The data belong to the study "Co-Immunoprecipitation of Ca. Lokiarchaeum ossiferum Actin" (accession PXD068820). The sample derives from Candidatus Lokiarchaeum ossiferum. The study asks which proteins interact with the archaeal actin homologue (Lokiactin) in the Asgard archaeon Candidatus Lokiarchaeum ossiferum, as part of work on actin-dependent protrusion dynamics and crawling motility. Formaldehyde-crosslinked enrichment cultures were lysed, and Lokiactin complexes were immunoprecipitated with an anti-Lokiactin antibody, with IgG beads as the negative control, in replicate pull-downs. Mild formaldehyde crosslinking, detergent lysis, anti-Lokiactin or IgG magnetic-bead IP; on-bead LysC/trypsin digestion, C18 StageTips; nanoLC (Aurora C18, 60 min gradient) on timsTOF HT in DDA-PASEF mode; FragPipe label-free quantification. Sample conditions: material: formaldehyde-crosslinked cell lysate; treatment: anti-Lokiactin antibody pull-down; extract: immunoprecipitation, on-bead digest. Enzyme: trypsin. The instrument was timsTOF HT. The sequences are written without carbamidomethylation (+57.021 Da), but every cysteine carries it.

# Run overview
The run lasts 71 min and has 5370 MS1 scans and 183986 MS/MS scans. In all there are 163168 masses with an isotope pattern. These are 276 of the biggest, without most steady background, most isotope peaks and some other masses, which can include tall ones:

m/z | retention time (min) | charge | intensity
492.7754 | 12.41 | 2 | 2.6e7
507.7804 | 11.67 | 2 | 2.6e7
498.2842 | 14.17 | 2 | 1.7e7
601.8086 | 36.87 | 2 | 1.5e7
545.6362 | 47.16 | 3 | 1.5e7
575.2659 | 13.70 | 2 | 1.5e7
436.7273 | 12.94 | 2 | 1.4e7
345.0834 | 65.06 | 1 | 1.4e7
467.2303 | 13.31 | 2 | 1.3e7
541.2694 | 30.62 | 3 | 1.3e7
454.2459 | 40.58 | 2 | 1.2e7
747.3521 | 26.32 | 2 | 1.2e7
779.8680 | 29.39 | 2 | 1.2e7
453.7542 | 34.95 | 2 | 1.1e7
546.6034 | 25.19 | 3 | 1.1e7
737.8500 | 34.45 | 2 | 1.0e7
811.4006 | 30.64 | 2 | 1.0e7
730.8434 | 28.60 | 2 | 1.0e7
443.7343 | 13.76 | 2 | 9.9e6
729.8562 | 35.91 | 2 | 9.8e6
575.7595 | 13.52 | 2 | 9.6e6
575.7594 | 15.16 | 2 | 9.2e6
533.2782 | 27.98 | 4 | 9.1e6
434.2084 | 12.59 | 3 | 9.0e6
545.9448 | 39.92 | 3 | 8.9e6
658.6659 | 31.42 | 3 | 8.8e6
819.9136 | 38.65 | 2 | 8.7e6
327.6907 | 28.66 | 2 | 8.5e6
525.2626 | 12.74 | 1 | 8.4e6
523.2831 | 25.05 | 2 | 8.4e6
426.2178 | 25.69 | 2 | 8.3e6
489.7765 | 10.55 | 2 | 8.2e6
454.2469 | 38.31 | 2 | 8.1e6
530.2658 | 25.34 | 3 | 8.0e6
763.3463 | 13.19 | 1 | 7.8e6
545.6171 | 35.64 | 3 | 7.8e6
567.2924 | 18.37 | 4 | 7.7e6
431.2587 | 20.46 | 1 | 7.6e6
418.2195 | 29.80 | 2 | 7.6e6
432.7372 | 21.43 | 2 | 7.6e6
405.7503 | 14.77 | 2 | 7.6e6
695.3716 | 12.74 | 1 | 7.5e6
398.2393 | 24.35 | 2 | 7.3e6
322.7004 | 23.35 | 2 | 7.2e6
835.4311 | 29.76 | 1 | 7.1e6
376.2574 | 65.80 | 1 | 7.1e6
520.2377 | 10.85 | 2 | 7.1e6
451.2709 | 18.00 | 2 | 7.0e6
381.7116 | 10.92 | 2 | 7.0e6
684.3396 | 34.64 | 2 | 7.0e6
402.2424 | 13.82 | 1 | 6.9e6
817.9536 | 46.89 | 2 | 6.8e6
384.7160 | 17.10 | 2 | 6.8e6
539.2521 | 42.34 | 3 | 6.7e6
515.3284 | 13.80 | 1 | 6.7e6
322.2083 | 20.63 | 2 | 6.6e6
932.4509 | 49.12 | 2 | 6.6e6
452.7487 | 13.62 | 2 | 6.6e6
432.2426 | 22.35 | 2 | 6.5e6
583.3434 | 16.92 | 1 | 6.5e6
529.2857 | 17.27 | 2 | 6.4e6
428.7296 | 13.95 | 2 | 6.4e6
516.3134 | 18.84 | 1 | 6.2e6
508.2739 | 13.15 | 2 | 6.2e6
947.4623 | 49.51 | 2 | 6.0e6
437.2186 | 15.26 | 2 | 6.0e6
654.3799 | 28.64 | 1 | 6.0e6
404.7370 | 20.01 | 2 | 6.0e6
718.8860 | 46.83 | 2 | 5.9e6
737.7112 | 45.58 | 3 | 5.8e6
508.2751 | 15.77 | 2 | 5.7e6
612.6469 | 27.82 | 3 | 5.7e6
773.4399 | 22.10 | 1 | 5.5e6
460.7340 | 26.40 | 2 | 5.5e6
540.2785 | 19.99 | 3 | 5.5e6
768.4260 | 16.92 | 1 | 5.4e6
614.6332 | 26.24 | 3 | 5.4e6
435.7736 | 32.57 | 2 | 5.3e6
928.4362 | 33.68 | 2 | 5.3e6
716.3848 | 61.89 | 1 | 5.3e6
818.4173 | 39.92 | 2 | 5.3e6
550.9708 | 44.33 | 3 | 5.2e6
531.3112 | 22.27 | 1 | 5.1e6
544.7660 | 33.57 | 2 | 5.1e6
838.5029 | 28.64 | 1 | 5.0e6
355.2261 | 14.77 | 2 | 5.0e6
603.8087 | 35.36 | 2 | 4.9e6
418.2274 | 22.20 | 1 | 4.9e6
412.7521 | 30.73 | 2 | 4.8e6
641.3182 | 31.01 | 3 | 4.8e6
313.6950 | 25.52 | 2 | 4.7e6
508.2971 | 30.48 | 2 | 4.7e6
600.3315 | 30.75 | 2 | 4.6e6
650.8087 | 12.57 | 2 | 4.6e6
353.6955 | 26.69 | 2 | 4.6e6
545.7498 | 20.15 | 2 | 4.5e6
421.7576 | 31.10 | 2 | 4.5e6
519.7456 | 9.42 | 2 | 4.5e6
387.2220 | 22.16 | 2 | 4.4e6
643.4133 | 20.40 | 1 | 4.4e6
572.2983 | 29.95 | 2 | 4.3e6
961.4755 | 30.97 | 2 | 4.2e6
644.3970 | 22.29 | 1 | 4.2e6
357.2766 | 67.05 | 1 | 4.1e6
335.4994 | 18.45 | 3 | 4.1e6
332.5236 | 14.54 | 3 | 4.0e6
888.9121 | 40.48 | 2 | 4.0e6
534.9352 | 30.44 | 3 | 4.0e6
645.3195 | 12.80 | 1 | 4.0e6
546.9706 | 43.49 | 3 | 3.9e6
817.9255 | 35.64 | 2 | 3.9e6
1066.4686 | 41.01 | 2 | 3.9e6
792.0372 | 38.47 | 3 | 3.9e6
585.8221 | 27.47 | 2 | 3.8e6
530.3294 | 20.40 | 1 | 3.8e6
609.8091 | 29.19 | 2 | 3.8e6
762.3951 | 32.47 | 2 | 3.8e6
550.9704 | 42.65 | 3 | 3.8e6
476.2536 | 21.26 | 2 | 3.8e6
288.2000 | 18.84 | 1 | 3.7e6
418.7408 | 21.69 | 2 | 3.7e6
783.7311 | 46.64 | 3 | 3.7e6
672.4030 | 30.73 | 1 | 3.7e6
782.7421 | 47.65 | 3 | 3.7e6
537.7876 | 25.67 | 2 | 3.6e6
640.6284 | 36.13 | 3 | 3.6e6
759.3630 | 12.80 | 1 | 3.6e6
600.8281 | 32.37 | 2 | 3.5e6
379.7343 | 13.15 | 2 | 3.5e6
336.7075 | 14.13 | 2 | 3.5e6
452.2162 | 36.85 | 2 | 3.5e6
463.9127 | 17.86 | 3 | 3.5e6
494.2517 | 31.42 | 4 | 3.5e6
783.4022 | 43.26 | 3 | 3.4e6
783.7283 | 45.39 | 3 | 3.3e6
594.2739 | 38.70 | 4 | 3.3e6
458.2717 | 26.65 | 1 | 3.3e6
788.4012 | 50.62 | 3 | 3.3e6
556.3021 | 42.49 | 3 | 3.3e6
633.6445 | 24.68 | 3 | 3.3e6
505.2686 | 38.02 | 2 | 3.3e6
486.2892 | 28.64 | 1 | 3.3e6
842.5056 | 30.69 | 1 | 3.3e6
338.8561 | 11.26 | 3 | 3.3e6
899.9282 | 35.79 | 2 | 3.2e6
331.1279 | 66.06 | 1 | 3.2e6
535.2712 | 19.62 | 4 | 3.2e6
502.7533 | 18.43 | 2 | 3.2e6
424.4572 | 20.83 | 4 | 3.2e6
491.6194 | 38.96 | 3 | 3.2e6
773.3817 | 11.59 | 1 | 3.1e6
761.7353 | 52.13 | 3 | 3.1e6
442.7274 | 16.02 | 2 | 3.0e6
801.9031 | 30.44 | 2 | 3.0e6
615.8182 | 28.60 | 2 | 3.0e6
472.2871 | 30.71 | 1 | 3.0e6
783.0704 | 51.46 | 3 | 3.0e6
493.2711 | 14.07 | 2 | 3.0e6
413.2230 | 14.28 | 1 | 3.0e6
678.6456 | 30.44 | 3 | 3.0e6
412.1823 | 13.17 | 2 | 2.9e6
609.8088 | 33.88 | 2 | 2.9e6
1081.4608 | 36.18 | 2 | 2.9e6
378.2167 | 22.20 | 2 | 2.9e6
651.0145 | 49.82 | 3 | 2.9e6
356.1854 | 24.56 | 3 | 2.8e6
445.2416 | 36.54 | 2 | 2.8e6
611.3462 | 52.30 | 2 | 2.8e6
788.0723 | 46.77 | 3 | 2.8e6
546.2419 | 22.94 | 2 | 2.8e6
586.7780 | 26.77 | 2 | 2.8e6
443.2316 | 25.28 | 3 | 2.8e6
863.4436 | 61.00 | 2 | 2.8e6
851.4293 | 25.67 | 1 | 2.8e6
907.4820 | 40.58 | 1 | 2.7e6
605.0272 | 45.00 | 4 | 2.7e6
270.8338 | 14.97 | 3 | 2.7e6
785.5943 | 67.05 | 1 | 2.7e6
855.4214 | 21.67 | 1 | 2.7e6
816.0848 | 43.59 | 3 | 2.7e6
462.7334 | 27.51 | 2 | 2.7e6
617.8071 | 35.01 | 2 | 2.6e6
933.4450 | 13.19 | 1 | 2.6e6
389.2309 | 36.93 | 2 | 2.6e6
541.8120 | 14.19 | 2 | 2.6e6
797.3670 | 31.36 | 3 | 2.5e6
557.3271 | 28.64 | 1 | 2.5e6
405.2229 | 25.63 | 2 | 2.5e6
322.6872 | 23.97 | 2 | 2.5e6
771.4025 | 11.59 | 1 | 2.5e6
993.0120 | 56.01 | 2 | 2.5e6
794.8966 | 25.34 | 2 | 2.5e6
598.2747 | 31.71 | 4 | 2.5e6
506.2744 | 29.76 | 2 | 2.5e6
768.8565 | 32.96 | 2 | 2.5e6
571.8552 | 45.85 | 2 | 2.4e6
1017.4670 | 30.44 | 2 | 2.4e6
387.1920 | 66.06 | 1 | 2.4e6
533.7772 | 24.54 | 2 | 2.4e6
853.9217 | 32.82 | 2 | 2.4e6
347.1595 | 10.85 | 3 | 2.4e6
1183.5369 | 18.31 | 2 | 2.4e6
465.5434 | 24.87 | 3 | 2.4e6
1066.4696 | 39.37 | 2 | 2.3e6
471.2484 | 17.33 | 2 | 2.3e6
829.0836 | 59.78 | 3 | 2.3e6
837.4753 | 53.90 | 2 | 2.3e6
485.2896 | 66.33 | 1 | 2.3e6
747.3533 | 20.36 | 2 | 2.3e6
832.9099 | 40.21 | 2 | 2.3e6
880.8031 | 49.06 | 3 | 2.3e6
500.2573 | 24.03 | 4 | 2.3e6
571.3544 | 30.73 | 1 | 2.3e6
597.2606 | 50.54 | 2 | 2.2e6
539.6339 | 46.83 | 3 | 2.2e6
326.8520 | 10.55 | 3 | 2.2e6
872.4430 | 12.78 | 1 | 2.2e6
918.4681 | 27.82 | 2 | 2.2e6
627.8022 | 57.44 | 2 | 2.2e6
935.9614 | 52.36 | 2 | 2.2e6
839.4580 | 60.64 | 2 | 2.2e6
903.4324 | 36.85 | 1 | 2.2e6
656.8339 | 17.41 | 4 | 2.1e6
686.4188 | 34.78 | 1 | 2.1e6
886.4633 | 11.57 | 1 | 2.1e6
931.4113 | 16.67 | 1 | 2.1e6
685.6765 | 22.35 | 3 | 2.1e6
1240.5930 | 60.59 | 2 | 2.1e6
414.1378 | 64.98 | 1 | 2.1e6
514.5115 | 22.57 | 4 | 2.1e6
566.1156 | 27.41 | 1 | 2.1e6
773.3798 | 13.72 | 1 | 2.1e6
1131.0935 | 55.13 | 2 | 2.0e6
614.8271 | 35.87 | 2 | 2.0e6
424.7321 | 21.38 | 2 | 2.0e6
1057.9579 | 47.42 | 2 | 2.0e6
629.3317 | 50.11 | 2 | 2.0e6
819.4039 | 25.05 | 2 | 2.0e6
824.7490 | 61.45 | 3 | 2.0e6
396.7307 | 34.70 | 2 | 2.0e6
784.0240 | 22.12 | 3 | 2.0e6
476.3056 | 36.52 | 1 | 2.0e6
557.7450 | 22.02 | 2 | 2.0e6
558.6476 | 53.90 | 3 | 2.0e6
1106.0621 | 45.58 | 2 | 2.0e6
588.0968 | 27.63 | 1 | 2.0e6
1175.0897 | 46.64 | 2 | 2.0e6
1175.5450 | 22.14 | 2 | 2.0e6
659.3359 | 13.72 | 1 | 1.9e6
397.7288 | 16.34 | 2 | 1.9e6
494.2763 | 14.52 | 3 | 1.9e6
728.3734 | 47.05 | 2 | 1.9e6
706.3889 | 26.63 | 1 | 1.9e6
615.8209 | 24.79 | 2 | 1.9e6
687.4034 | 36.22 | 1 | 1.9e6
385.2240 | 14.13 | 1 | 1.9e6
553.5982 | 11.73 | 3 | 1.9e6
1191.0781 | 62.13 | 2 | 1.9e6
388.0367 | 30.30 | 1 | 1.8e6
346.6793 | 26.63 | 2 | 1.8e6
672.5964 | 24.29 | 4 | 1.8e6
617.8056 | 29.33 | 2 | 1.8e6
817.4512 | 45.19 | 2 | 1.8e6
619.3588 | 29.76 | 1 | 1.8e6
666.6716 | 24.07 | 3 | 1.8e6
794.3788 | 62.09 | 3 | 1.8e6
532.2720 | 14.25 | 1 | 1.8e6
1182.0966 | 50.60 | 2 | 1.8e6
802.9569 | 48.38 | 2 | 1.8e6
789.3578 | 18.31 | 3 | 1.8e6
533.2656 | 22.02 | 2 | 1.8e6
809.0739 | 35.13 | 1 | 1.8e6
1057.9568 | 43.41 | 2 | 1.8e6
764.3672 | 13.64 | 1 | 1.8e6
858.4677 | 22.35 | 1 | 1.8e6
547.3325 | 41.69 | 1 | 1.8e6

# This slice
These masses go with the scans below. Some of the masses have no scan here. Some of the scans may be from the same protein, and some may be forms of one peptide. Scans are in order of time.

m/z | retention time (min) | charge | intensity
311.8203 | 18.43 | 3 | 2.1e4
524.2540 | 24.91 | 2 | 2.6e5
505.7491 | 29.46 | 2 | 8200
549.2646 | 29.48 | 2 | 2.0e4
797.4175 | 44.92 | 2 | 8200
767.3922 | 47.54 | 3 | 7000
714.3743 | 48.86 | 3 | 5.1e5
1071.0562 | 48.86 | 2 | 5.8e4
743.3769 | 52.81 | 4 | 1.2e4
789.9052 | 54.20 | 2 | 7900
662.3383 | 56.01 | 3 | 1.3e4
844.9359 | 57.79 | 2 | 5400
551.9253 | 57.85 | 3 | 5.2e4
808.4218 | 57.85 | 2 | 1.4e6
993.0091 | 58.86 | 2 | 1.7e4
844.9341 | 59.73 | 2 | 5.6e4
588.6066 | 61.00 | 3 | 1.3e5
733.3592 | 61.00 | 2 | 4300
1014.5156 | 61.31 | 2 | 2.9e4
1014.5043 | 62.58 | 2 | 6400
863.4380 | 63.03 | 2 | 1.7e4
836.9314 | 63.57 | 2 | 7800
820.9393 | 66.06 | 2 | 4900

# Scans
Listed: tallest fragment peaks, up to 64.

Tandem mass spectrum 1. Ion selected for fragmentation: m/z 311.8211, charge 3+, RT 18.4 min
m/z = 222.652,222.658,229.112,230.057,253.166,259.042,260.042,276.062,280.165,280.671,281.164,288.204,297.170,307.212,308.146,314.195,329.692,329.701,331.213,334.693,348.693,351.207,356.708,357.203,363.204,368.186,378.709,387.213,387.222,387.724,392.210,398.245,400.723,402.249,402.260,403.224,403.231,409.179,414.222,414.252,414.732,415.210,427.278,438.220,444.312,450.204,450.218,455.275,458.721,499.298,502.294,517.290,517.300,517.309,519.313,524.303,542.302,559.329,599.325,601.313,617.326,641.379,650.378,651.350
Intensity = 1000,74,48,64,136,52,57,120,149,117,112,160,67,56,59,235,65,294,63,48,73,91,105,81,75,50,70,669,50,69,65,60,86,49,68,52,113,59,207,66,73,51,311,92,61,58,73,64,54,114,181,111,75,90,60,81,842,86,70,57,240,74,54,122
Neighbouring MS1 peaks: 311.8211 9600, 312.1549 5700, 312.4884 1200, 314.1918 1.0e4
Candidate: CDVDLRR
ID confidence: 90%
Protein: Actin, cytoplasmic 2 (NEF87_003313, A0ABY6HUK8)
Identified fragments:
* 222.66 = y3++
* 276.06 = b2
* 280.17 = y4++
* 314.20 = y2-NH3
* 329.70 = y5++
* 331.21 = y2
* 378.71 = y6-NH3++
* 387.21 = y6++
* 427.28 = y3-NH3
* 444.31 = y3
* 542.30 = y4-NH3
* 559.33 = y4
* 641.38 = y5-NH3

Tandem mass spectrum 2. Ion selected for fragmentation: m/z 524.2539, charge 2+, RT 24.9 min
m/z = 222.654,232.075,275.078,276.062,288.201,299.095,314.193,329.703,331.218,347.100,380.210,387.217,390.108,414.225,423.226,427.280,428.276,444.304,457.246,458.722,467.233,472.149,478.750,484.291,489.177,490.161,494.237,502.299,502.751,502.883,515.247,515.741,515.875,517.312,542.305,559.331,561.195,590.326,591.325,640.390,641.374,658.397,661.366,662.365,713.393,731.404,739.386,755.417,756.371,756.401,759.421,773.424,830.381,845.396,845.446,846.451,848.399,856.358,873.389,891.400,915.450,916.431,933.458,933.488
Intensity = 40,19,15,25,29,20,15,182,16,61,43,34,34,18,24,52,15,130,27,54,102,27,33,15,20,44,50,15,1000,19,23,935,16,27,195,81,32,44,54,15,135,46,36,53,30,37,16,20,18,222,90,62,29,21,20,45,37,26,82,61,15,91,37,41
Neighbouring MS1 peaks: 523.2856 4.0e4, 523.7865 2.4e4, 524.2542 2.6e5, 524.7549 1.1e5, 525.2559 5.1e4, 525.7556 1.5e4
Compared with scan 1, the neutral mass is about 114.05 Da heavier. Recurring here: scan 1's y2, y3, y4, y5++ and y6++. Shifted by that mass: scan 1's b2 to 390.11 (b3 here).
Candidate: [+43.0058]-ACDVDLRR
ID confidence: 85%
Protein: Actin, cytoplasmic 2 (NEF87_003313, A0ABY6HUK8)
Identified fragments:
* 275.08 = b2
* 314.19 = y2-NH3
* 329.70 = y5++
* 331.22 = y2
* 387.22 = y6++
* 390.11 = b3
* 427.28 = y3-NH3
* 444.30 = y3
* 458.72 = y7-NH3++
* 467.23 = y7++
* 484.29 = int. VDLR
* 489.18 = b4
* 490.16 = int. CDVD
* 515.25 = p-H2O++
* 515.74 = p-NH3++
* 542.31 = y4-NH3
* 559.33 = y4
* 640.39 = y5-H2O
* 641.37 = y5-NH3
* 658.40 = y5
* 755.42 = y6-H2O
* 756.40 = y6-NH3
* 773.42 = y6
* 845.40 = a7
* 856.36 = b7-NH3
* 873.39 = b7
* 915.45 = y7-H2O
* 916.43 = y7-NH3
* 933.46 = y7

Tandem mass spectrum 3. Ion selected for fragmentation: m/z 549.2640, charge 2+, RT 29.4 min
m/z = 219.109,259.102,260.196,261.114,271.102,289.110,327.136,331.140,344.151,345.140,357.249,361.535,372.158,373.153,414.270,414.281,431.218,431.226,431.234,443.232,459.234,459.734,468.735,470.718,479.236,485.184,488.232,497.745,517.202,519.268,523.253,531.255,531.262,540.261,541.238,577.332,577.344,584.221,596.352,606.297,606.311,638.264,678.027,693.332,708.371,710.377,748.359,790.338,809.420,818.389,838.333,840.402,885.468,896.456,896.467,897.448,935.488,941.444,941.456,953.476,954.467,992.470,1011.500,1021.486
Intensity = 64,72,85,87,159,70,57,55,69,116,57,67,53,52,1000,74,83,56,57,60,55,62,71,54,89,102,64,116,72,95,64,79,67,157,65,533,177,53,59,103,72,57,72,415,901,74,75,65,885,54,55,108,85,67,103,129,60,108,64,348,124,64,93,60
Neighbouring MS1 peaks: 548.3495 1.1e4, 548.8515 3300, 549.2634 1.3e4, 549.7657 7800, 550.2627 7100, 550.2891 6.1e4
Candidate: SGGSTMYPGLK
ID confidence: 99%
Protein: Actin, cytoplasmic 2 (NEF87_003313, A0ABY6HUK8)
Identified fragments:
* 260.20 = y2
* 271.10 = b4-H2O
* 289.11 = b4
* 414.27 = y4
* 431.23 = int. YPGL
* 540.26 = p-H2O++
* 577.33 = y5
* 708.37 = y6
* 809.42 = y7
* 838.33 = b9
* 896.46 = y8
* 953.48 = y9

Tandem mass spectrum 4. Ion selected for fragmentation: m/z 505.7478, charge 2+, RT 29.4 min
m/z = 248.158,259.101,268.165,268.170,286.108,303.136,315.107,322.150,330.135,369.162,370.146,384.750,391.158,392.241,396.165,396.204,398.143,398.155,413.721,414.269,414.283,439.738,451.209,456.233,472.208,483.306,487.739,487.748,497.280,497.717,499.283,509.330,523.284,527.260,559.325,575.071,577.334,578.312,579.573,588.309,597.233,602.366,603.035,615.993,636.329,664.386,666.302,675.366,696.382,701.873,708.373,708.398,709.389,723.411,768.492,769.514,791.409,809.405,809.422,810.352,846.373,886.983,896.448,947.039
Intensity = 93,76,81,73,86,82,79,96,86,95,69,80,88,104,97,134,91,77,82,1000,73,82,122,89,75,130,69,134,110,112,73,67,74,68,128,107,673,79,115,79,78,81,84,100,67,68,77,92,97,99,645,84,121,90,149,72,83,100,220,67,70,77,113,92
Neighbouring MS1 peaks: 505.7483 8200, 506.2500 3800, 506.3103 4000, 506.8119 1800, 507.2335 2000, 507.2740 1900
Against scan 3, this peptide measures about 87.03 Da lighter. The two peak together, so the shorter may have broken off the longer in the ion source. Shared peaks include that scan's y4, y5, y6, y7 and y8.
Candidate: GGSTMYPGLK
ID confidence: 99%
Protein: Actin, cytoplasmic 2 (NEF87_003313, A0ABY6HUK8)
Identified fragments:
* 268.17 = int. PGL
* 396.20 = y7-H2O++
* 414.27 = y4
* 577.33 = y5
* 597.23 = b6
* 708.37 = y6
* 791.41 = y7-H2O
* 809.42 = y7
* 846.37 = b9-H2O
* 896.45 = y8

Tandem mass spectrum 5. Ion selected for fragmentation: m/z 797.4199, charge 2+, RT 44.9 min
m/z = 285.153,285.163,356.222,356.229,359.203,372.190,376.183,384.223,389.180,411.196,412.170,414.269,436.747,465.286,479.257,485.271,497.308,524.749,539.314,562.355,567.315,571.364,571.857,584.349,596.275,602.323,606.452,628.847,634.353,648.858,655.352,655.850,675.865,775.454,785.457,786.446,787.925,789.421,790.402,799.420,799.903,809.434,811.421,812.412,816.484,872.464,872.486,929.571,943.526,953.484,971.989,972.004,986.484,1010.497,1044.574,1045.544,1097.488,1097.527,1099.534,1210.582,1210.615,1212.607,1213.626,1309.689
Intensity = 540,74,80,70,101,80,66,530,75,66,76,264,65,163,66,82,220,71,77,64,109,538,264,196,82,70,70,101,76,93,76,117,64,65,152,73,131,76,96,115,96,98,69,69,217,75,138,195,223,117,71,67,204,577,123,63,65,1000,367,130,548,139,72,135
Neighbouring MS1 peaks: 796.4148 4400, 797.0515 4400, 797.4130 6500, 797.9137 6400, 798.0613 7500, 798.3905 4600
Compared with scan 3, the neutral mass is about 496.31 Da heavier. Shared peaks include that scan's y4, y7 and y9.
Candidate: GNIVLSGGSTMYPGLK
ID confidence: 90%
Protein: Actin, cytoplasmic 2 (NEF87_003313, A0ABY6HUK8)
Identified fragments:
* 285.15 = b3
* 356.23 = a4
* 384.22 = b4
* 414.27 = y4
* 497.31 = b5
* 567.32 = b6-NH3
* 584.35 = b6
* 655.35 = y13++
* 655.85 = y13++ iso1
* 809.43 = y7
* 953.48 = y9
* 1010.50 = y10
* 1097.53 = y11
* 1210.62 = y12
* 1309.69 = y13

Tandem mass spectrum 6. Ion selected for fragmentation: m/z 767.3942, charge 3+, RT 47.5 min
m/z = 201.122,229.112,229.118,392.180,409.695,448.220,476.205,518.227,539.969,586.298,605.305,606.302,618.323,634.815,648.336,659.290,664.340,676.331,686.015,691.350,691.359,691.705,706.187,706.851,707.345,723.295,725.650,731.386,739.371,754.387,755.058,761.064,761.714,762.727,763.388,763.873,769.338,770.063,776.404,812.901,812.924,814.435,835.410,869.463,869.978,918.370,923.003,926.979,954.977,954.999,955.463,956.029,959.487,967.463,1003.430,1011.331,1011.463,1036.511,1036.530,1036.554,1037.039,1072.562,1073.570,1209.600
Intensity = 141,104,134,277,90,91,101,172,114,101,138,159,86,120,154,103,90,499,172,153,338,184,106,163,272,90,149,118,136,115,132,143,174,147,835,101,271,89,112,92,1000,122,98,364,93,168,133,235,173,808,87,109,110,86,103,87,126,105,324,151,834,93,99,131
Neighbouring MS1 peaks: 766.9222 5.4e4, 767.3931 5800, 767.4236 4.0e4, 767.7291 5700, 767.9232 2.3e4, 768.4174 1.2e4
Candidate: DLYGNIVLSGGSTM[+15.9949]YPGLK[+14.0157]ER
ID confidence: 15%
Other contenders: DLYGNIVLSGGSTM[+15.9949]YPGLKE[+14.0157]R, 10%; DLYGNIVLSGGSTMYP[+15.9949]GLK[+14.0157]ER, 10%
Protein: Actin, cytoplasmic 2 (NEF87_003313, A0ABY6HUK8), if the peptide is right
Identified fragments (top candidate):
* 201.12 = a2
* 229.12 = b2
* 392.18 = b3
* 448.22 = int. LYGN
* 606.30 = y10++
* 634.82 = y11++
* 648.34 = a6
* 676.33 = b6
* 691.36 = y19+++
* 706.85 = y13++
* 731.39 = y14-CH4SO++
* 754.39 = y14-H2O++
* 761.71 = p-NH3+++
* 763.39 = y14++
* 812.92 = y15++
* 869.46 = y16++
* 923.00 = y18-CH4SO++
* 955.00 = y18++
* 1036.53 = y19++

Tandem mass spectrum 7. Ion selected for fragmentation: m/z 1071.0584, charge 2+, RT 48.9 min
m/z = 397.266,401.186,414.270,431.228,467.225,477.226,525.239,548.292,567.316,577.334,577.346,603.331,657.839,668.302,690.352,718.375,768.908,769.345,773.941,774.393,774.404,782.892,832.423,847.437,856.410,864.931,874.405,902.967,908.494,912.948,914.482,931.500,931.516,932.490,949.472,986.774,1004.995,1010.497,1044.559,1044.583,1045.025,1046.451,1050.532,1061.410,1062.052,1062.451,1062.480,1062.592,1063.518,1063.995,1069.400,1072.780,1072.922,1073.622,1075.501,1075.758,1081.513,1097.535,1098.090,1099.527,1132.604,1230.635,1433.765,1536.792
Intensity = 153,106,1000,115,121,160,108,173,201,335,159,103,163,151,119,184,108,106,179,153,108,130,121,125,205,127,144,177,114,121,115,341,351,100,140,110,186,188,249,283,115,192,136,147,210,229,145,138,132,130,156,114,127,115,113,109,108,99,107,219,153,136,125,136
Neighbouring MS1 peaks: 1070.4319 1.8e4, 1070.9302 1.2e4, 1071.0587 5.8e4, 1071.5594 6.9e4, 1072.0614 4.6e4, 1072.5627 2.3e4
Relative to scan 5, the neutral mass is about 547.28 Da heavier. Recurring here: scan 5's y4, y10 and y11. Shifted by that mass: scan 5's b3 to 832.42 (b7 here), b4 to 931.50 (b8 here), b5 to 1044.58 (b9 here).
Candidate: RDLYGNIVLSGGSTMYPGLK
ID confidence: 99%
Protein: Actin, cytoplasmic 2 (NEF87_003313, A0ABY6HUK8)
Identified fragments:
* 414.27 = y4
* 431.23 = int. YPGL
* 548.29 = b4
* 577.33 = y5
* 657.84 = b13-H2O++
* 768.91 = y15++
* 782.89 = b15++
* 832.42 = b7
* 912.95 = b17++
* 914.48 = b8-NH3
* 931.50 = b8
* 1010.50 = y10
* 1044.58 = b9
* 1062.05 = p-H2O++
* 1097.54 = y11
* 1536.79 = y15

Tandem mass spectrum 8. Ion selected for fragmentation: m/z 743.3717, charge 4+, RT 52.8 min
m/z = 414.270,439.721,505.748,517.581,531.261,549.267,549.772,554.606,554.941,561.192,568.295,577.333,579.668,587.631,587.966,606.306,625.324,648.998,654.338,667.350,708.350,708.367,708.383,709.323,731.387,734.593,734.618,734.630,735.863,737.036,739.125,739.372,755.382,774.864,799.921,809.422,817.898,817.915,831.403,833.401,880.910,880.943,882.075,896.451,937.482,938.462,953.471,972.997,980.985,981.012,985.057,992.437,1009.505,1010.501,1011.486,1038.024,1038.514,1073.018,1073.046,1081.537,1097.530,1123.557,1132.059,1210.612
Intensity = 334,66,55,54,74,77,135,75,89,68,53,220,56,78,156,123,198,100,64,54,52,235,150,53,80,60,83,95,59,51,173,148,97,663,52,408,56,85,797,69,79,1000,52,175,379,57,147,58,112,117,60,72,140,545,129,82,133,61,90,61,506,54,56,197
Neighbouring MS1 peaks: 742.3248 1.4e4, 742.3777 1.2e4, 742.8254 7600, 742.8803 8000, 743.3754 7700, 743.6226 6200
Compared with scan 7, this peptide measures about 829.36 Da heavier. The peaks in common include that scan's y4, y5, y10 and y11.
Candidate: ACDVDLRRDLYGNIVLSGGSTMYPGLK
ID confidence: 90%
Protein: Actin, cytoplasmic 2 (NEF87_003313, A0ABY6HUK8)
Identified fragments:
* 414.27 = y4
* 439.72 = y8-H2O++
* 505.75 = y10++
* 549.27 = y11++
* 554.61 = b14+++
* 554.94 = b14+++ iso1
* 561.19 = b5
* 577.33 = y5
* 587.63 = b15+++
* 587.97 = b15+++ iso1
* 625.32 = b16+++
* 654.34 = b17+++
* 708.37 = y6
* 709.32 = b12-NH3++
* 739.13 = p-NH3++++
* 739.37 = p-NH3++++ iso1
* 774.86 = b13++
* 809.42 = y7
* 831.40 = b14++
* 880.94 = b15++
* 896.45 = y8
* 937.48 = b16++
* 953.47 = y9
* 981.01 = b17++
* 1009.51 = b18++
* 1010.50 = y10
* 1038.02 = b19++
* 1073.02 = b20-NH3++
* 1081.54 = b20++
* 1097.53 = y11
* 1123.56 = b21-NH3++
* 1132.06 = b21++
* 1210.61 = y12

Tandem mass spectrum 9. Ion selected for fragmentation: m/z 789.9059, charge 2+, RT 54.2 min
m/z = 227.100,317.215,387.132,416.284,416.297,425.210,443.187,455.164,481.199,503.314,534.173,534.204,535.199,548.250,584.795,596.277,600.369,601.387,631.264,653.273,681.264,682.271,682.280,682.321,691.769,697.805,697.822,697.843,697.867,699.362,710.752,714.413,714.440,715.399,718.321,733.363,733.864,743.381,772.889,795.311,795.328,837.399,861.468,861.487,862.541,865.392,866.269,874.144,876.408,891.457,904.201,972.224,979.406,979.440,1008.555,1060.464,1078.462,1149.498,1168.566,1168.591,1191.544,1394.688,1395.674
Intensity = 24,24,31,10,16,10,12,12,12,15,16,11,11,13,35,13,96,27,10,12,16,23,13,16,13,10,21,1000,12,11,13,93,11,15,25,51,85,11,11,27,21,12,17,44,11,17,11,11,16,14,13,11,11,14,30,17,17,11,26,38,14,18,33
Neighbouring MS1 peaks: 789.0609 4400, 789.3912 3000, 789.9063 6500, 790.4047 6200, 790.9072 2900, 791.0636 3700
Candidate: LAPECFFNPSVIGK
ID confidence: 99%
Protein: Actin, cytoplasmic 2 (NEF87_003313, A0ABY6HUK8)
Identified fragments:
* 317.22 = y3
* 387.13 = int. PEC
* 416.28 = y4
* 503.31 = y5
* 534.20 = int. PECF
* 584.80 = y10++
* 600.37 = y6
* 697.84 = y12++
* 714.41 = y7
* 718.32 = b6
* 733.36 = y13++
* 733.86 = y13++ iso1
* 795.31 = int. PECFFN
* 837.40 = a7
* 861.49 = y8
* 865.39 = b7
* 979.44 = b8
* 1008.56 = y9
* 1168.59 = y10
* 1394.69 = y12

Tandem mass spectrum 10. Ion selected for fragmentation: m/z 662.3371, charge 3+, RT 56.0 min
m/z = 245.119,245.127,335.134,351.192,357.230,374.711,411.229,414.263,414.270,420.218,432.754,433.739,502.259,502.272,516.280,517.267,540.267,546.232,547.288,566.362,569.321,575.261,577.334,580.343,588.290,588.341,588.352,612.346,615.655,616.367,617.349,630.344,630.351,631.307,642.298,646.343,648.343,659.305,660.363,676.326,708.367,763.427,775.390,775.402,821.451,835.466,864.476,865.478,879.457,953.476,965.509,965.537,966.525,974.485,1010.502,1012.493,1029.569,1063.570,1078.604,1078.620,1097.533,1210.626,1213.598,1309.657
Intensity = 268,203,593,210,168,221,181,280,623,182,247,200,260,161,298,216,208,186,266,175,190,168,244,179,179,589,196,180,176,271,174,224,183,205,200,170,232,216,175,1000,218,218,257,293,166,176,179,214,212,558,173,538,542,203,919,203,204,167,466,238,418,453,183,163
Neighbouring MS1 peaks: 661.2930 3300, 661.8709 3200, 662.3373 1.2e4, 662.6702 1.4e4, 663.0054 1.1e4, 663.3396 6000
Relative to scan 7, the neutral mass is about 156.11 Da lighter. The peaks in common include that scan's y4, y5, y10 and y11. Moved by the same mass: that scan's b7 to 676.33 (b6 here), b8 to 775.40 (b7 here).
Candidate: DLYGNIVLSGGSTMYPGLK
ID confidence: 90%
Protein: Actin, cytoplasmic 2 (NEF87_003313, A0ABY6HUK8)
Identified fragments:
* 335.13 = int. YGN
* 414.27 = y4
* 540.27 = y11-H2O++
* 577.33 = y5
* 646.34 = y13-H2O++
* 659.31 = b6-NH3
* 676.33 = b6
* 708.37 = y6
* 775.40 = b7
* 953.48 = y9
* 1010.50 = y10
* 1097.53 = y11
* 1210.63 = y12
* 1309.66 = y13

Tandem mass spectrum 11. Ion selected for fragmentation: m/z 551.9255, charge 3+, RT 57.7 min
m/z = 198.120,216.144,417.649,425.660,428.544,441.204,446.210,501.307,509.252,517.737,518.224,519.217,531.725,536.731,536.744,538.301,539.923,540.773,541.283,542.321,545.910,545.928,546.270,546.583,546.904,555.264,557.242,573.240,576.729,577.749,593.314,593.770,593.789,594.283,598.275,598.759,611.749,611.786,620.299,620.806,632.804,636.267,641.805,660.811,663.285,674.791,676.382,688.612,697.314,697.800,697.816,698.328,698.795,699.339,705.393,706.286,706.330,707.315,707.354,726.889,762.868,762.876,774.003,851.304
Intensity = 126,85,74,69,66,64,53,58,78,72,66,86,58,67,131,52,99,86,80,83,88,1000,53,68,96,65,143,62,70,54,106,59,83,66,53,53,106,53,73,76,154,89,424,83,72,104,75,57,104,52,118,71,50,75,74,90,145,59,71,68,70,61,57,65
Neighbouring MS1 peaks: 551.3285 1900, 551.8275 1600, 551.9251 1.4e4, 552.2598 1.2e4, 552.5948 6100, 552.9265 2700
Candidate: ELEPLDDVICTAIK plus a calcium ion in place of two protons (+37.947 Da), site not determined
ID confidence: 40%
Protein: Actin, cytoplasmic 2 (NEF87_003313, A0ABY6HUK8), if the peptide is right
Identified fragments:
* 446.21 = int. ICTA
* 536.73 = y9++
* 545.93 = p-H2O+++
* 632.80 = y11-H2O++
* 641.81 = y11++
* 697.31 = y12-H2O++
* 697.82 = y12-NH3++
* 705.39 = y6
* 706.33 = y12++
* 762.87 = y13++

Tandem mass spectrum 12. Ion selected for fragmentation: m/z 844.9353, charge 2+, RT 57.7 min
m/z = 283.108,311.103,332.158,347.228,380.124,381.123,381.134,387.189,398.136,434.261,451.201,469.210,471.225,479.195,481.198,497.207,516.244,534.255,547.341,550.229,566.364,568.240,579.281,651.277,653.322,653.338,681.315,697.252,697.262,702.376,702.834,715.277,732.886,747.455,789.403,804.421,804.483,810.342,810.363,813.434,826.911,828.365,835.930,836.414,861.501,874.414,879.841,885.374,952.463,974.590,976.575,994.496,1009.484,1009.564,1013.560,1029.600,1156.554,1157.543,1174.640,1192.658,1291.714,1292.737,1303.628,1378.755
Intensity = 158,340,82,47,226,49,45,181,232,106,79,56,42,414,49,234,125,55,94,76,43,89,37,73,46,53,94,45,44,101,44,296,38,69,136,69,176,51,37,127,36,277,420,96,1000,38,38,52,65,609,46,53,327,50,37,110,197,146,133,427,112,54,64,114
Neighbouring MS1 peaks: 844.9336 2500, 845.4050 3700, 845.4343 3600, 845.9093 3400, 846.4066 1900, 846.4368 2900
Candidate: M[+15.9949]YSVW[+31.9898]IGGSILSSLK
ID confidence: 90%
Protein: Actin, cytoplasmic 2 (NEF87_003313, A0ABY6HUK8)
Identified fragments:
* 283.11 = a2
* 311.10 = b2
* 332.16 = int. W[+31.9898]I
* 347.23 = y3
* 380.12 = b3-H2O
* 398.14 = b3
* 434.26 = y4
* 469.21 = a4
* 479.20 = b4-H2O
* 497.21 = b4
* 547.34 = y5
* 568.24 = int. YSVW[+31.9898]
* 651.28 = b5-CH4SO
* 697.26 = b5-H2O
* 715.28 = b5
* 747.46 = y7
* 804.48 = y8
* 810.34 = b6-H2O
* 828.37 = b6
* 835.93 = p-H2O++
* 836.41 = p-NH3++
* 861.50 = y9
* 885.37 = b7
* 974.59 = y10
* 1174.64 = y11-H2O
* 1192.66 = y11
* 1291.71 = y12
* 1378.76 = y13

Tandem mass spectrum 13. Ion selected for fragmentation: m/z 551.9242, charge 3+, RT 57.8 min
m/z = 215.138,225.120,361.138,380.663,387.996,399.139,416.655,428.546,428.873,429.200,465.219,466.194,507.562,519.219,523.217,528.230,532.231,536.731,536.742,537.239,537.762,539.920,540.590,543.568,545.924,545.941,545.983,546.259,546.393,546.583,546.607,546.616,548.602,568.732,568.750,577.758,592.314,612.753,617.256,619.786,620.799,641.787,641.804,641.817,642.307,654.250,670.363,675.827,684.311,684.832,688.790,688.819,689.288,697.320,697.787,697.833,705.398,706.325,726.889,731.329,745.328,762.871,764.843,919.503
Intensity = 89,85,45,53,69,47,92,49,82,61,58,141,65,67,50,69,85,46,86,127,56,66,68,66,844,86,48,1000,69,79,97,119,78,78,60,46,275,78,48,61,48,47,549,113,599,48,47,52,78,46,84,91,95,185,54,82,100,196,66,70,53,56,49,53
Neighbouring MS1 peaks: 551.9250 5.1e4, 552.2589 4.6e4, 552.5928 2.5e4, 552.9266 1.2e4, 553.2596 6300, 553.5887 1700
Candidate: ELEPLDDVICTAIK + a calcium ion in place of two protons (+37.947 Da) (site open)
ID confidence: 90%
Protein: Actin, cytoplasmic 2 (NEF87_003313, A0ABY6HUK8)
Identified fragments:
* 215.14 = a2
* 225.12 = b2-H2O
* 528.23 = y9-NH3++
* 536.73 = y9++
* 545.92 = p-H2O+++
* 546.26 = p-NH3+++
* 592.31 = y5
* 641.80 = y11++
* 642.31 = y11++ iso1
* 697.32 = y12-H2O++
* 705.40 = y6
* 706.33 = y12++
* 762.87 = y13++
* 919.50 = y8

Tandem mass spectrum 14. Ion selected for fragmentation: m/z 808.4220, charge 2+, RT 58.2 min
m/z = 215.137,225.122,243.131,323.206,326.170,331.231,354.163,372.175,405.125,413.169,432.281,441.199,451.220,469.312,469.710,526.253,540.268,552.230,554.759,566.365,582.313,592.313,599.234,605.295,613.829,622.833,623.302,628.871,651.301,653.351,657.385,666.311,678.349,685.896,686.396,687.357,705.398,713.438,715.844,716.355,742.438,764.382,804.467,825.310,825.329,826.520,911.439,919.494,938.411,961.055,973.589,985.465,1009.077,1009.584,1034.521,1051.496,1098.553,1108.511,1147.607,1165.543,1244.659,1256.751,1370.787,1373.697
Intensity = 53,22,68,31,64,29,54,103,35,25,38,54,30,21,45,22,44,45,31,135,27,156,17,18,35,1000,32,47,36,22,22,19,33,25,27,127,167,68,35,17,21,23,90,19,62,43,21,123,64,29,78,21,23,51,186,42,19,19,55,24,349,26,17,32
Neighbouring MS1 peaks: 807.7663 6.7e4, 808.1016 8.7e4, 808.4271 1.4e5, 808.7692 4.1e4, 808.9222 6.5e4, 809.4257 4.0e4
Relative to scan 13, this peptide measures about 37.92 Da lighter. The peaks in common include that scan's y5, y6 and y8. Moved by the same mass, divided by the ion's charge: that scan's y11++ to 622.83, y12++ to 687.36.
Candidate: ELEPLDDVICTAIK
ID confidence: 99%
Protein: Actin, cytoplasmic 2 (NEF87_003313, A0ABY6HUK8)
Identified fragments:
* 215.14 = a2
* 225.12 = b2-H2O
* 243.13 = b2
* 326.17 = int. PLD
* 331.23 = y3
* 354.16 = b3-H2O
* 372.18 = b3
* 432.28 = y4
* 441.20 = int. PLDD
* 451.22 = b4-H2O
* 540.27 = int. PLDDV
* 582.31 = b5
* 592.31 = y5
* 613.83 = y11-H2O++
* 622.83 = y11++
* 653.35 = int. PLDDVI
* 678.35 = y12-H2O++
* 687.36 = y12++
* 705.40 = y6
* 804.47 = y7
* 911.44 = b8
* 919.49 = y8
* 1034.52 = y9
* 1147.61 = y10
* 1244.66 = y11
* 1373.70 = y12

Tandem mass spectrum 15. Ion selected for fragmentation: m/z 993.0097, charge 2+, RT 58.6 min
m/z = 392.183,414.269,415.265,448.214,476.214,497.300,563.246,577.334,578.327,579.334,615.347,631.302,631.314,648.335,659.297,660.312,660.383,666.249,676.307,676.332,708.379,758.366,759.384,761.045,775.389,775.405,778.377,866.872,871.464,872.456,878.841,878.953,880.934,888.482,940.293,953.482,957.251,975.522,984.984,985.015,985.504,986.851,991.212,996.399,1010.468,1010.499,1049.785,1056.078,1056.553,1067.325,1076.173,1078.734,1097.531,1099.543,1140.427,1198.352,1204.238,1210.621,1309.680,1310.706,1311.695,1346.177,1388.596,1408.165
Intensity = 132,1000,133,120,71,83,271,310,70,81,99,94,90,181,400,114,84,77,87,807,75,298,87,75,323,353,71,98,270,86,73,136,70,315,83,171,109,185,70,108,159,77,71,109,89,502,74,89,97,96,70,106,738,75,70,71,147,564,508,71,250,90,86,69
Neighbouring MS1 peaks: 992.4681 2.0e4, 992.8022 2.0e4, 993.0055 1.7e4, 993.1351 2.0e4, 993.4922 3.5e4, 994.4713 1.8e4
The same neutral mass as scan 10, in a different charge state, but 3 min later. Recurring here: that scan's y4, y5, y6, y9, y10, y11, y12 and y13.
Candidate: DLYGNIVLSGGSTMYPGLK
ID confidence: 99%
Protein: Actin, cytoplasmic 2 (NEF87_003313, A0ABY6HUK8)
Identified fragments:
* 392.18 = b3
* 414.27 = y4
* 563.25 = b5
* 577.33 = y5
* 648.34 = a6
* 659.30 = b6-NH3
* 676.33 = b6
* 708.38 = y6
* 758.37 = b7-NH3
* 775.41 = b7
* 871.46 = b8-NH3
* 878.95 = y17++
* 888.48 = b8
* 953.48 = y9
* 975.52 = b9
* 1010.50 = y10
* 1097.53 = y11
* 1210.62 = y12
* 1309.68 = y13

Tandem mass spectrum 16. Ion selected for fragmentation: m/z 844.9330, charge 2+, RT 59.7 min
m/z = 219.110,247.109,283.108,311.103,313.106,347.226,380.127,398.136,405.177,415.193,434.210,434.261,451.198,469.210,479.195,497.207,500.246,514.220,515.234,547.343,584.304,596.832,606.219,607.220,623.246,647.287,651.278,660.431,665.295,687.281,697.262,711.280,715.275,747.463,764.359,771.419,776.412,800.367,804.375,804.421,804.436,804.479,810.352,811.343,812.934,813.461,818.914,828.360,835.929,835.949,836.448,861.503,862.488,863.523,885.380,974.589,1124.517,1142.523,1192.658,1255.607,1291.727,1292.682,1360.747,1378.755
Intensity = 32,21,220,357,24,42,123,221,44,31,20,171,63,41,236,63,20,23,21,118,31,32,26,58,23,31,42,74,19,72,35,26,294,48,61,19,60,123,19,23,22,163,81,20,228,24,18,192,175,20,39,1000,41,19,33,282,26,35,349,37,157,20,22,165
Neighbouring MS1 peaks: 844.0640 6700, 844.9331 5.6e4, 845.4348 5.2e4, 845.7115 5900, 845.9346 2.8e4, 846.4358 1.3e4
The same precursor as scan 12, but 2 min later. Shared peaks include scan 12's y5, y7, y8, y9, y10, y11, y12 and y13.
Candidate: M[+15.9949]YSVW[+31.9898]IGGSILSSLK
ID confidence: 90%
Protein: Actin, cytoplasmic 2 (NEF87_003313, A0ABY6HUK8)
Identified fragments:
* 247.11 = b2-CH4SO
* 283.11 = a2
* 311.10 = b2
* 347.23 = y3
* 380.13 = b3-H2O
* 398.14 = b3
* 405.18 = int. SVW[+31.9898]
* 434.26 = y4
* 469.21 = a4
* 479.20 = b4-H2O
* 497.21 = b4
* 547.34 = y5
* 596.83 = y11++
* 651.28 = b5-CH4SO
* 660.43 = y6
* 687.28 = a5
* 697.26 = b5-H2O
* 715.28 = b5
* 747.46 = y7
* 764.36 = b6-CH4SO
* 771.42 = y14++
* 800.37 = a6
* 804.48 = y8
* 810.35 = b6-H2O
* 812.93 = p-CH4SO++
* 828.36 = b6
* 835.93 = p-H2O++
* 861.50 = y9
* 885.38 = b7
* 974.59 = y10
* 1124.52 = b10-H2O
* 1142.52 = b10
* 1192.66 = y11
* 1255.61 = b11
* 1291.73 = y12
* 1360.75 = y13-H2O
* 1378.76 = y13

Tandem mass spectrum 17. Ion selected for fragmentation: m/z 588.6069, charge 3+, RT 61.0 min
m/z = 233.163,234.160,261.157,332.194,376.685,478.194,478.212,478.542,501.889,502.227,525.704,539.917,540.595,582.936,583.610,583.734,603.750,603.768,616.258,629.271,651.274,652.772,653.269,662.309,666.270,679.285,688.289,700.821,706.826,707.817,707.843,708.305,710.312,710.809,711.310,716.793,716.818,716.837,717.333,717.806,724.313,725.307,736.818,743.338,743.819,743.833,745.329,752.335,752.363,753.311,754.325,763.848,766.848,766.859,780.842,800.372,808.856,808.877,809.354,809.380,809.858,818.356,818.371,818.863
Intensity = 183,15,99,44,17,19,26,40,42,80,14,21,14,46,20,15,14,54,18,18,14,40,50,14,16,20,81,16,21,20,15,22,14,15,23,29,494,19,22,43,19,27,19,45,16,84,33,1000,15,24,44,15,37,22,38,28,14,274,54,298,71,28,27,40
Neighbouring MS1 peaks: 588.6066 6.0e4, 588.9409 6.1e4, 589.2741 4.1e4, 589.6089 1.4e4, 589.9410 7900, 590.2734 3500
Candidate: no confident match

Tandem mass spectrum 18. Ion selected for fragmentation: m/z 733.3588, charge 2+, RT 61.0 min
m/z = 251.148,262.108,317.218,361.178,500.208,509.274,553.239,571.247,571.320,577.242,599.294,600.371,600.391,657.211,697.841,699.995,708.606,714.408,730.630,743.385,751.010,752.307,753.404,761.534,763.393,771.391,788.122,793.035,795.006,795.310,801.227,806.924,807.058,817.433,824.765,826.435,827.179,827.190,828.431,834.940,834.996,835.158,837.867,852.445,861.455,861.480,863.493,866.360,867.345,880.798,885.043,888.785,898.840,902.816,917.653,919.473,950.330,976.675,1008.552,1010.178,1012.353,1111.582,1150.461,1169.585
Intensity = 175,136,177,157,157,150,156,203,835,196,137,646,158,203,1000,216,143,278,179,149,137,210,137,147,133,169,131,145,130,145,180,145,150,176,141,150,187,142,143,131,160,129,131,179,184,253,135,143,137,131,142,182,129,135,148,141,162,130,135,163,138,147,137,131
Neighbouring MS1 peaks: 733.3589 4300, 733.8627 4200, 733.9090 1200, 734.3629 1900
Against scan 9, this peptide measures about 113.09 Da lighter. Shared peaks include that scan's y3, y6, y7, y8, y9 and y12++. Shifted by that mass: scan 9's b7 to 752.31 (b6 here).
Candidate: APECFFNPSVIGK
ID confidence: 99%
Protein: Actin, cytoplasmic 2 (NEF87_003313, A0ABY6HUK8)
Identified fragments:
* 317.22 = y3
* 600.37 = y6
* 697.84 = y12++
* 714.41 = y7
* 752.31 = b6
* 795.31 = int. PECFFN
* 861.48 = y8
* 1008.55 = y9

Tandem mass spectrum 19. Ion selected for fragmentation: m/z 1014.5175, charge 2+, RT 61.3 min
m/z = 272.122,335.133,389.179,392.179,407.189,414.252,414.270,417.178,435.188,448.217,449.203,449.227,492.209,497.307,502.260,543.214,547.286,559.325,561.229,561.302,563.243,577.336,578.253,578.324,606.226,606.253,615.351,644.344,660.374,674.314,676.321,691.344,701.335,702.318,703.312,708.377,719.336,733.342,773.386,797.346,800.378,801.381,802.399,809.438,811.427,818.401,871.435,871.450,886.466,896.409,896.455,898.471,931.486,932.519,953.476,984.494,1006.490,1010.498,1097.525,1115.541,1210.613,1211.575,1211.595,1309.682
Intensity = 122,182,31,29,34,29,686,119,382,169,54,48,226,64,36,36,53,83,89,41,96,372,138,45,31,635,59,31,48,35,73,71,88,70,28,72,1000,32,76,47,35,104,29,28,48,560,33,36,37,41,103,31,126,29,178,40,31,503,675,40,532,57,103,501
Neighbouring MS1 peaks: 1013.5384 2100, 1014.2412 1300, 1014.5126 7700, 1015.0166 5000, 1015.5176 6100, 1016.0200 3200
Relative to scan 15, the neutral mass is about 43.02 Da heavier. Shared peaks include that scan's y4, y5, y6, y9, y10, y11, y12 and y13. Moved by the same mass: scan 15's b3 to 435.19, b5 to 606.25, b6 to 719.34, b8 to 931.49.
Candidate: [+43.0058]-DLYGNIVLSGGSTMYPGLK
ID confidence: 85%
Protein: Actin, cytoplasmic 2 (NEF87_003313, A0ABY6HUK8)
Identified fragments:
* 272.12 = b2
* 335.13 = int. YGN
* 407.19 = a3
* 414.27 = y4
* 417.18 = b3-H2O
* 435.19 = b3
* 448.22 = int. LYGN
* 492.21 = b4
* 577.34 = y5
* 578.25 = a5
* 606.25 = b5
* 691.34 = y6-NH3
* 701.34 = b6-H2O
* 702.32 = b6-NH3
* 708.38 = y6
* 719.34 = b6
* 801.38 = b7-NH3
* 818.40 = b7
* 896.46 = y8
* 931.49 = b8
* 953.48 = y9
* 1010.50 = y10
* 1097.53 = y11
* 1115.54 = b11-NH3
* 1210.61 = y12
* 1309.68 = y13

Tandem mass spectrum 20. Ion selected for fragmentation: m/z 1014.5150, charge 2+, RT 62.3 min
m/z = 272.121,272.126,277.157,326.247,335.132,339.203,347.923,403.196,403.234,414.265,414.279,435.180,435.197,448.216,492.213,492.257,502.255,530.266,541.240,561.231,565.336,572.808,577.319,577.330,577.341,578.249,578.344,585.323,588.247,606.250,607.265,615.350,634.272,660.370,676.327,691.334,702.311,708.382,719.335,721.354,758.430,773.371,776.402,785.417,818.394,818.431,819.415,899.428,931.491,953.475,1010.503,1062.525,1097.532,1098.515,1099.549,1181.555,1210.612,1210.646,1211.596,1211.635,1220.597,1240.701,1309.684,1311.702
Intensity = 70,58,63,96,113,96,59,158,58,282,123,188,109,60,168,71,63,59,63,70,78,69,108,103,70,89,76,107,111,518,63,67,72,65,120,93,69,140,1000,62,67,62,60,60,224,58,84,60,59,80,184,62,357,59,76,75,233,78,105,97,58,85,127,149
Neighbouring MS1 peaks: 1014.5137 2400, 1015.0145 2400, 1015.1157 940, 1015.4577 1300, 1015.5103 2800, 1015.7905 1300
The same precursor as scan 19. Recurring here: that scan's y4, y5, y6, y9, y10, y11, y12 and y13.
Candidate: [+43.0058]-DLYGNIVLSGGSTMYPGLK
ID confidence: 90%
Protein: Actin, cytoplasmic 2 (NEF87_003313, A0ABY6HUK8)
Identified fragments:
* 272.13 = b2
* 335.13 = int. YGN
* 414.27 = y4
* 435.18 = b3
* 448.22 = int. LYGN
* 492.21 = b4
* 577.33 = y5
* 588.25 = b5-H2O
* 606.25 = b5
* 702.31 = b6-NH3
* 708.38 = y6
* 719.34 = b6
* 818.39 = b7
* 931.49 = b8
* 953.48 = y9
* 1010.50 = y10
* 1097.53 = y11
* 1210.61 = y12
* 1309.68 = y13

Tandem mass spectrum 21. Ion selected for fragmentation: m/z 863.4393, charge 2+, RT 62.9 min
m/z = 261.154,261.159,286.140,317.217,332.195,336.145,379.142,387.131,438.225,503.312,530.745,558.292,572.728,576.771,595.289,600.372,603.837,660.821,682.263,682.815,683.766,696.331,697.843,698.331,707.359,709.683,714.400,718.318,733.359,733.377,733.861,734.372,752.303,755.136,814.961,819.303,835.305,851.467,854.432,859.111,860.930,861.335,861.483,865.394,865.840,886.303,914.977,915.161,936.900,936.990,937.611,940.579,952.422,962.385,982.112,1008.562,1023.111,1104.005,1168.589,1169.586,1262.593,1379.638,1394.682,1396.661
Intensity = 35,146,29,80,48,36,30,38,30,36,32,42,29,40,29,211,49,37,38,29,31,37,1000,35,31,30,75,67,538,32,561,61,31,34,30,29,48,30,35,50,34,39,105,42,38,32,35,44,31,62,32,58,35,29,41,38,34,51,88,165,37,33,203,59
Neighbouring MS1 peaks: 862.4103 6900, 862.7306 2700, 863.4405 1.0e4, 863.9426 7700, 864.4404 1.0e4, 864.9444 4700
Against scan 9, the neutral mass is about 147.07 Da heavier. Shared peaks include scan 9's y6, y7, y8, y9, y10, y12, y12++ and y13++. Shifted by that mass: scan 9's b6 to 865.39 (b7 here).
Candidate: FLAPECFFNPSVIGK
ID confidence: 99%
Protein: Actin, cytoplasmic 2 (NEF87_003313, A0ABY6HUK8)
Identified fragments:
* 261.16 = b2
* 317.22 = y3
* 332.20 = b3
* 387.13 = int. PEC
* 503.31 = y5
* 558.29 = b5
* 600.37 = y6
* 697.84 = y12++
* 714.40 = y7
* 718.32 = b6
* 733.36 = y13++
* 733.86 = y13++ iso1
* 854.43 = p-H2O++
* 861.48 = y8
* 865.39 = b7
* 1008.56 = y9
* 1168.59 = y10
* 1394.68 = y12

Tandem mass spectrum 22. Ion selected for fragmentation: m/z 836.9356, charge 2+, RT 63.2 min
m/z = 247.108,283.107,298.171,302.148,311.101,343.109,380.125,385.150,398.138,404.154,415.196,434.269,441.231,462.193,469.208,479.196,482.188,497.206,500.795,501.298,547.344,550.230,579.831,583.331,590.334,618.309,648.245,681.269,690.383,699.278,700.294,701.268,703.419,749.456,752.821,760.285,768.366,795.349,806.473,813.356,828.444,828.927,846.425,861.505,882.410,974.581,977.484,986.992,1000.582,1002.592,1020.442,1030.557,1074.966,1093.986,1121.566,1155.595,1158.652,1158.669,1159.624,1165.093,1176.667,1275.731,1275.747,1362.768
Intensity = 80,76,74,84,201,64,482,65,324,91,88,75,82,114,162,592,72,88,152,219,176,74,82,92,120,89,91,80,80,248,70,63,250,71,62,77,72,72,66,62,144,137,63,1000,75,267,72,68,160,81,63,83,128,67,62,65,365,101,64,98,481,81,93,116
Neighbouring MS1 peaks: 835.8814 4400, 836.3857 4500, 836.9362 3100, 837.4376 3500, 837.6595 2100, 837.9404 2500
Compared with scan 16, this peptide measures about 15.99 Da lighter. Shared peaks include scan 16's b2, b3, b4, y5, y9 and y10. Shifted by that mass: that scan's b5 to 699.28, y11 to 1176.67, y12 to 1275.73, y13 to 1362.77.
Candidate: M[+15.9949]YSVW[+15.9949]IGGSILSSLK
ID confidence: 90%
Protein: Actin, cytoplasmic 2 (NEF87_003313, A0ABY6HUK8)
Identified fragments:
* 247.11 = b2-CH4SO
* 283.11 = a2
* 302.15 = int. VW[+15.9949]
* 311.10 = b2
* 380.13 = b3-H2O
* 398.14 = b3
* 469.21 = a4
* 479.20 = b4-H2O
* 497.21 = b4
* 547.34 = y5
* 579.83 = y11-H2O++
* 681.27 = b5-H2O
* 699.28 = b5
* 861.51 = y9
* 974.58 = y10
* 1158.65 = y11-H2O
* 1159.62 = y11-NH3
* 1176.67 = y11
* 1275.73 = y12
* 1362.77 = y13

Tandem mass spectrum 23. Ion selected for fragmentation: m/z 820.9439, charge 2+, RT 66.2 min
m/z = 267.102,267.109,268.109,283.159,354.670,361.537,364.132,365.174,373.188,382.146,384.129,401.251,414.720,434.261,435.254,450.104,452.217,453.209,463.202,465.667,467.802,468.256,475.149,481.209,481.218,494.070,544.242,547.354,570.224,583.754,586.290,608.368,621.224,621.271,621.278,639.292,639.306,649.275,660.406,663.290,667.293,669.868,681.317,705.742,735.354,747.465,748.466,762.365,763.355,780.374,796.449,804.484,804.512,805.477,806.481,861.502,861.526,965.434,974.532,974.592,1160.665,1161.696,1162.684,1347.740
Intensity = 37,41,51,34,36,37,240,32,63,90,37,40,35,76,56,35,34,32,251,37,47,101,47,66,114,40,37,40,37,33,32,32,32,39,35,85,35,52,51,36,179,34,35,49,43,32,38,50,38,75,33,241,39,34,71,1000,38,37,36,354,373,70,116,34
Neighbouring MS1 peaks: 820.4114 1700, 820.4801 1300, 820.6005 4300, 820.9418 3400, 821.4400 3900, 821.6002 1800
Against scan 22, the neutral mass is about 31.98 Da lighter. Shared peaks include scan 22's y5, y9 and y10. Shifted by that mass: that scan's b5 to 667.29.
Candidate: MYSVWIGGSILSSLK
ID confidence: 99%
Protein: Actin, cytoplasmic 2 (NEF87_003313, A0ABY6HUK8)
Identified fragments:
* 364.13 = b3-H2O
* 373.19 = int. SVW
* 382.15 = b3
* 434.26 = y4
* 463.20 = b4-H2O
* 481.21 = b4
* 547.35 = y5
* 649.28 = b5-H2O
* 667.29 = b5
* 747.47 = y7
* 762.37 = b6-H2O
* 780.37 = b6
* 804.48 = y8
* 861.50 = y9
* 974.59 = y10
* 1160.67 = y11

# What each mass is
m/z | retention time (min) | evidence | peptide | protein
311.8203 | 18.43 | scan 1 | CDVDLRR | Actin, cytoplasmic 2 (A0ABY6HUK8)
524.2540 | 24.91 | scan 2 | [+43.0058]-ACDVDLRR | Actin, cytoplasmic 2 (A0ABY6HUK8)
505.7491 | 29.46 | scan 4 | GGSTMYPGLK | Actin, cytoplasmic 2 (A0ABY6HUK8)
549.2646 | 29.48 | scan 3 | SGGSTMYPGLK | Actin, cytoplasmic 2 (A0ABY6HUK8)
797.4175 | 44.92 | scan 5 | GNIVLSGGSTMYPGLK | Actin, cytoplasmic 2 (A0ABY6HUK8)
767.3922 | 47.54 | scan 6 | DLYGNIVLSGGSTM[+15.9949]YPGLK[+14.0157]ER (only a guess) | Actin, cytoplasmic 2 (A0ABY6HUK8), if the peptide is right
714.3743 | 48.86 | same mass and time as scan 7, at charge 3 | RDLYGNIVLSGGSTMYPGLK | Actin, cytoplasmic 2 (A0ABY6HUK8)
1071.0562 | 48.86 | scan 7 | RDLYGNIVLSGGSTMYPGLK | Actin, cytoplasmic 2 (A0ABY6HUK8)
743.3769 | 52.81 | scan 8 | ACDVDLRRDLYGNIVLSGGSTMYPGLK | Actin, cytoplasmic 2 (A0ABY6HUK8)
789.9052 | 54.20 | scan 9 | LAPECFFNPSVIGK | Actin, cytoplasmic 2 (A0ABY6HUK8)
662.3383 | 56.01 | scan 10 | DLYGNIVLSGGSTMYPGLK | Actin, cytoplasmic 2 (A0ABY6HUK8)
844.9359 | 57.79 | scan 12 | M[+15.9949]YSVW[+31.9898]IGGSILSSLK | Actin, cytoplasmic 2 (A0ABY6HUK8)
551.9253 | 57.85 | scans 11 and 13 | ELEPLDDVICTAIK with a calcium ion in place of two protons (+37.947 Da); the site is not settled | Actin, cytoplasmic 2 (A0ABY6HUK8)
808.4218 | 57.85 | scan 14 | ELEPLDDVICTAIK | Actin, cytoplasmic 2 (A0ABY6HUK8)
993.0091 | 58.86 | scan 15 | DLYGNIVLSGGSTMYPGLK | Actin, cytoplasmic 2 (A0ABY6HUK8)
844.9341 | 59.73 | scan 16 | M[+15.9949]YSVW[+31.9898]IGGSILSSLK | Actin, cytoplasmic 2 (A0ABY6HUK8)
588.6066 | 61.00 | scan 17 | no label | -
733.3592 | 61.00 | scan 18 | APECFFNPSVIGK | Actin, cytoplasmic 2 (A0ABY6HUK8)
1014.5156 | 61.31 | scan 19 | [+43.0058]-DLYGNIVLSGGSTMYPGLK | Actin, cytoplasmic 2 (A0ABY6HUK8)
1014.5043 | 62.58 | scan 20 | [+43.0058]-DLYGNIVLSGGSTMYPGLK | Actin, cytoplasmic 2 (A0ABY6HUK8)
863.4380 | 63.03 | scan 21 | FLAPECFFNPSVIGK | Actin, cytoplasmic 2 (A0ABY6HUK8)
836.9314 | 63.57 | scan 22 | M[+15.9949]YSVW[+15.9949]IGGSILSSLK | Actin, cytoplasmic 2 (A0ABY6HUK8)
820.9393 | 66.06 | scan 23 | MYSVWIGGSILSSLK | Actin, cytoplasmic 2 (A0ABY6HUK8)

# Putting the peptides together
- Scans 1, 2, 3, 4, 5, 7, 8, 9, 10, 12, 13, 14, 15, 16, 18, 19, 20, 21, 22 and 23: 13 peptides of Actin, cytoplasmic 2 (NEF87_003313, A0ABY6HUK8). These scans cover residues 258-313 and 339-353 of its 377 residues. Scans 6 and 11 may belong here too.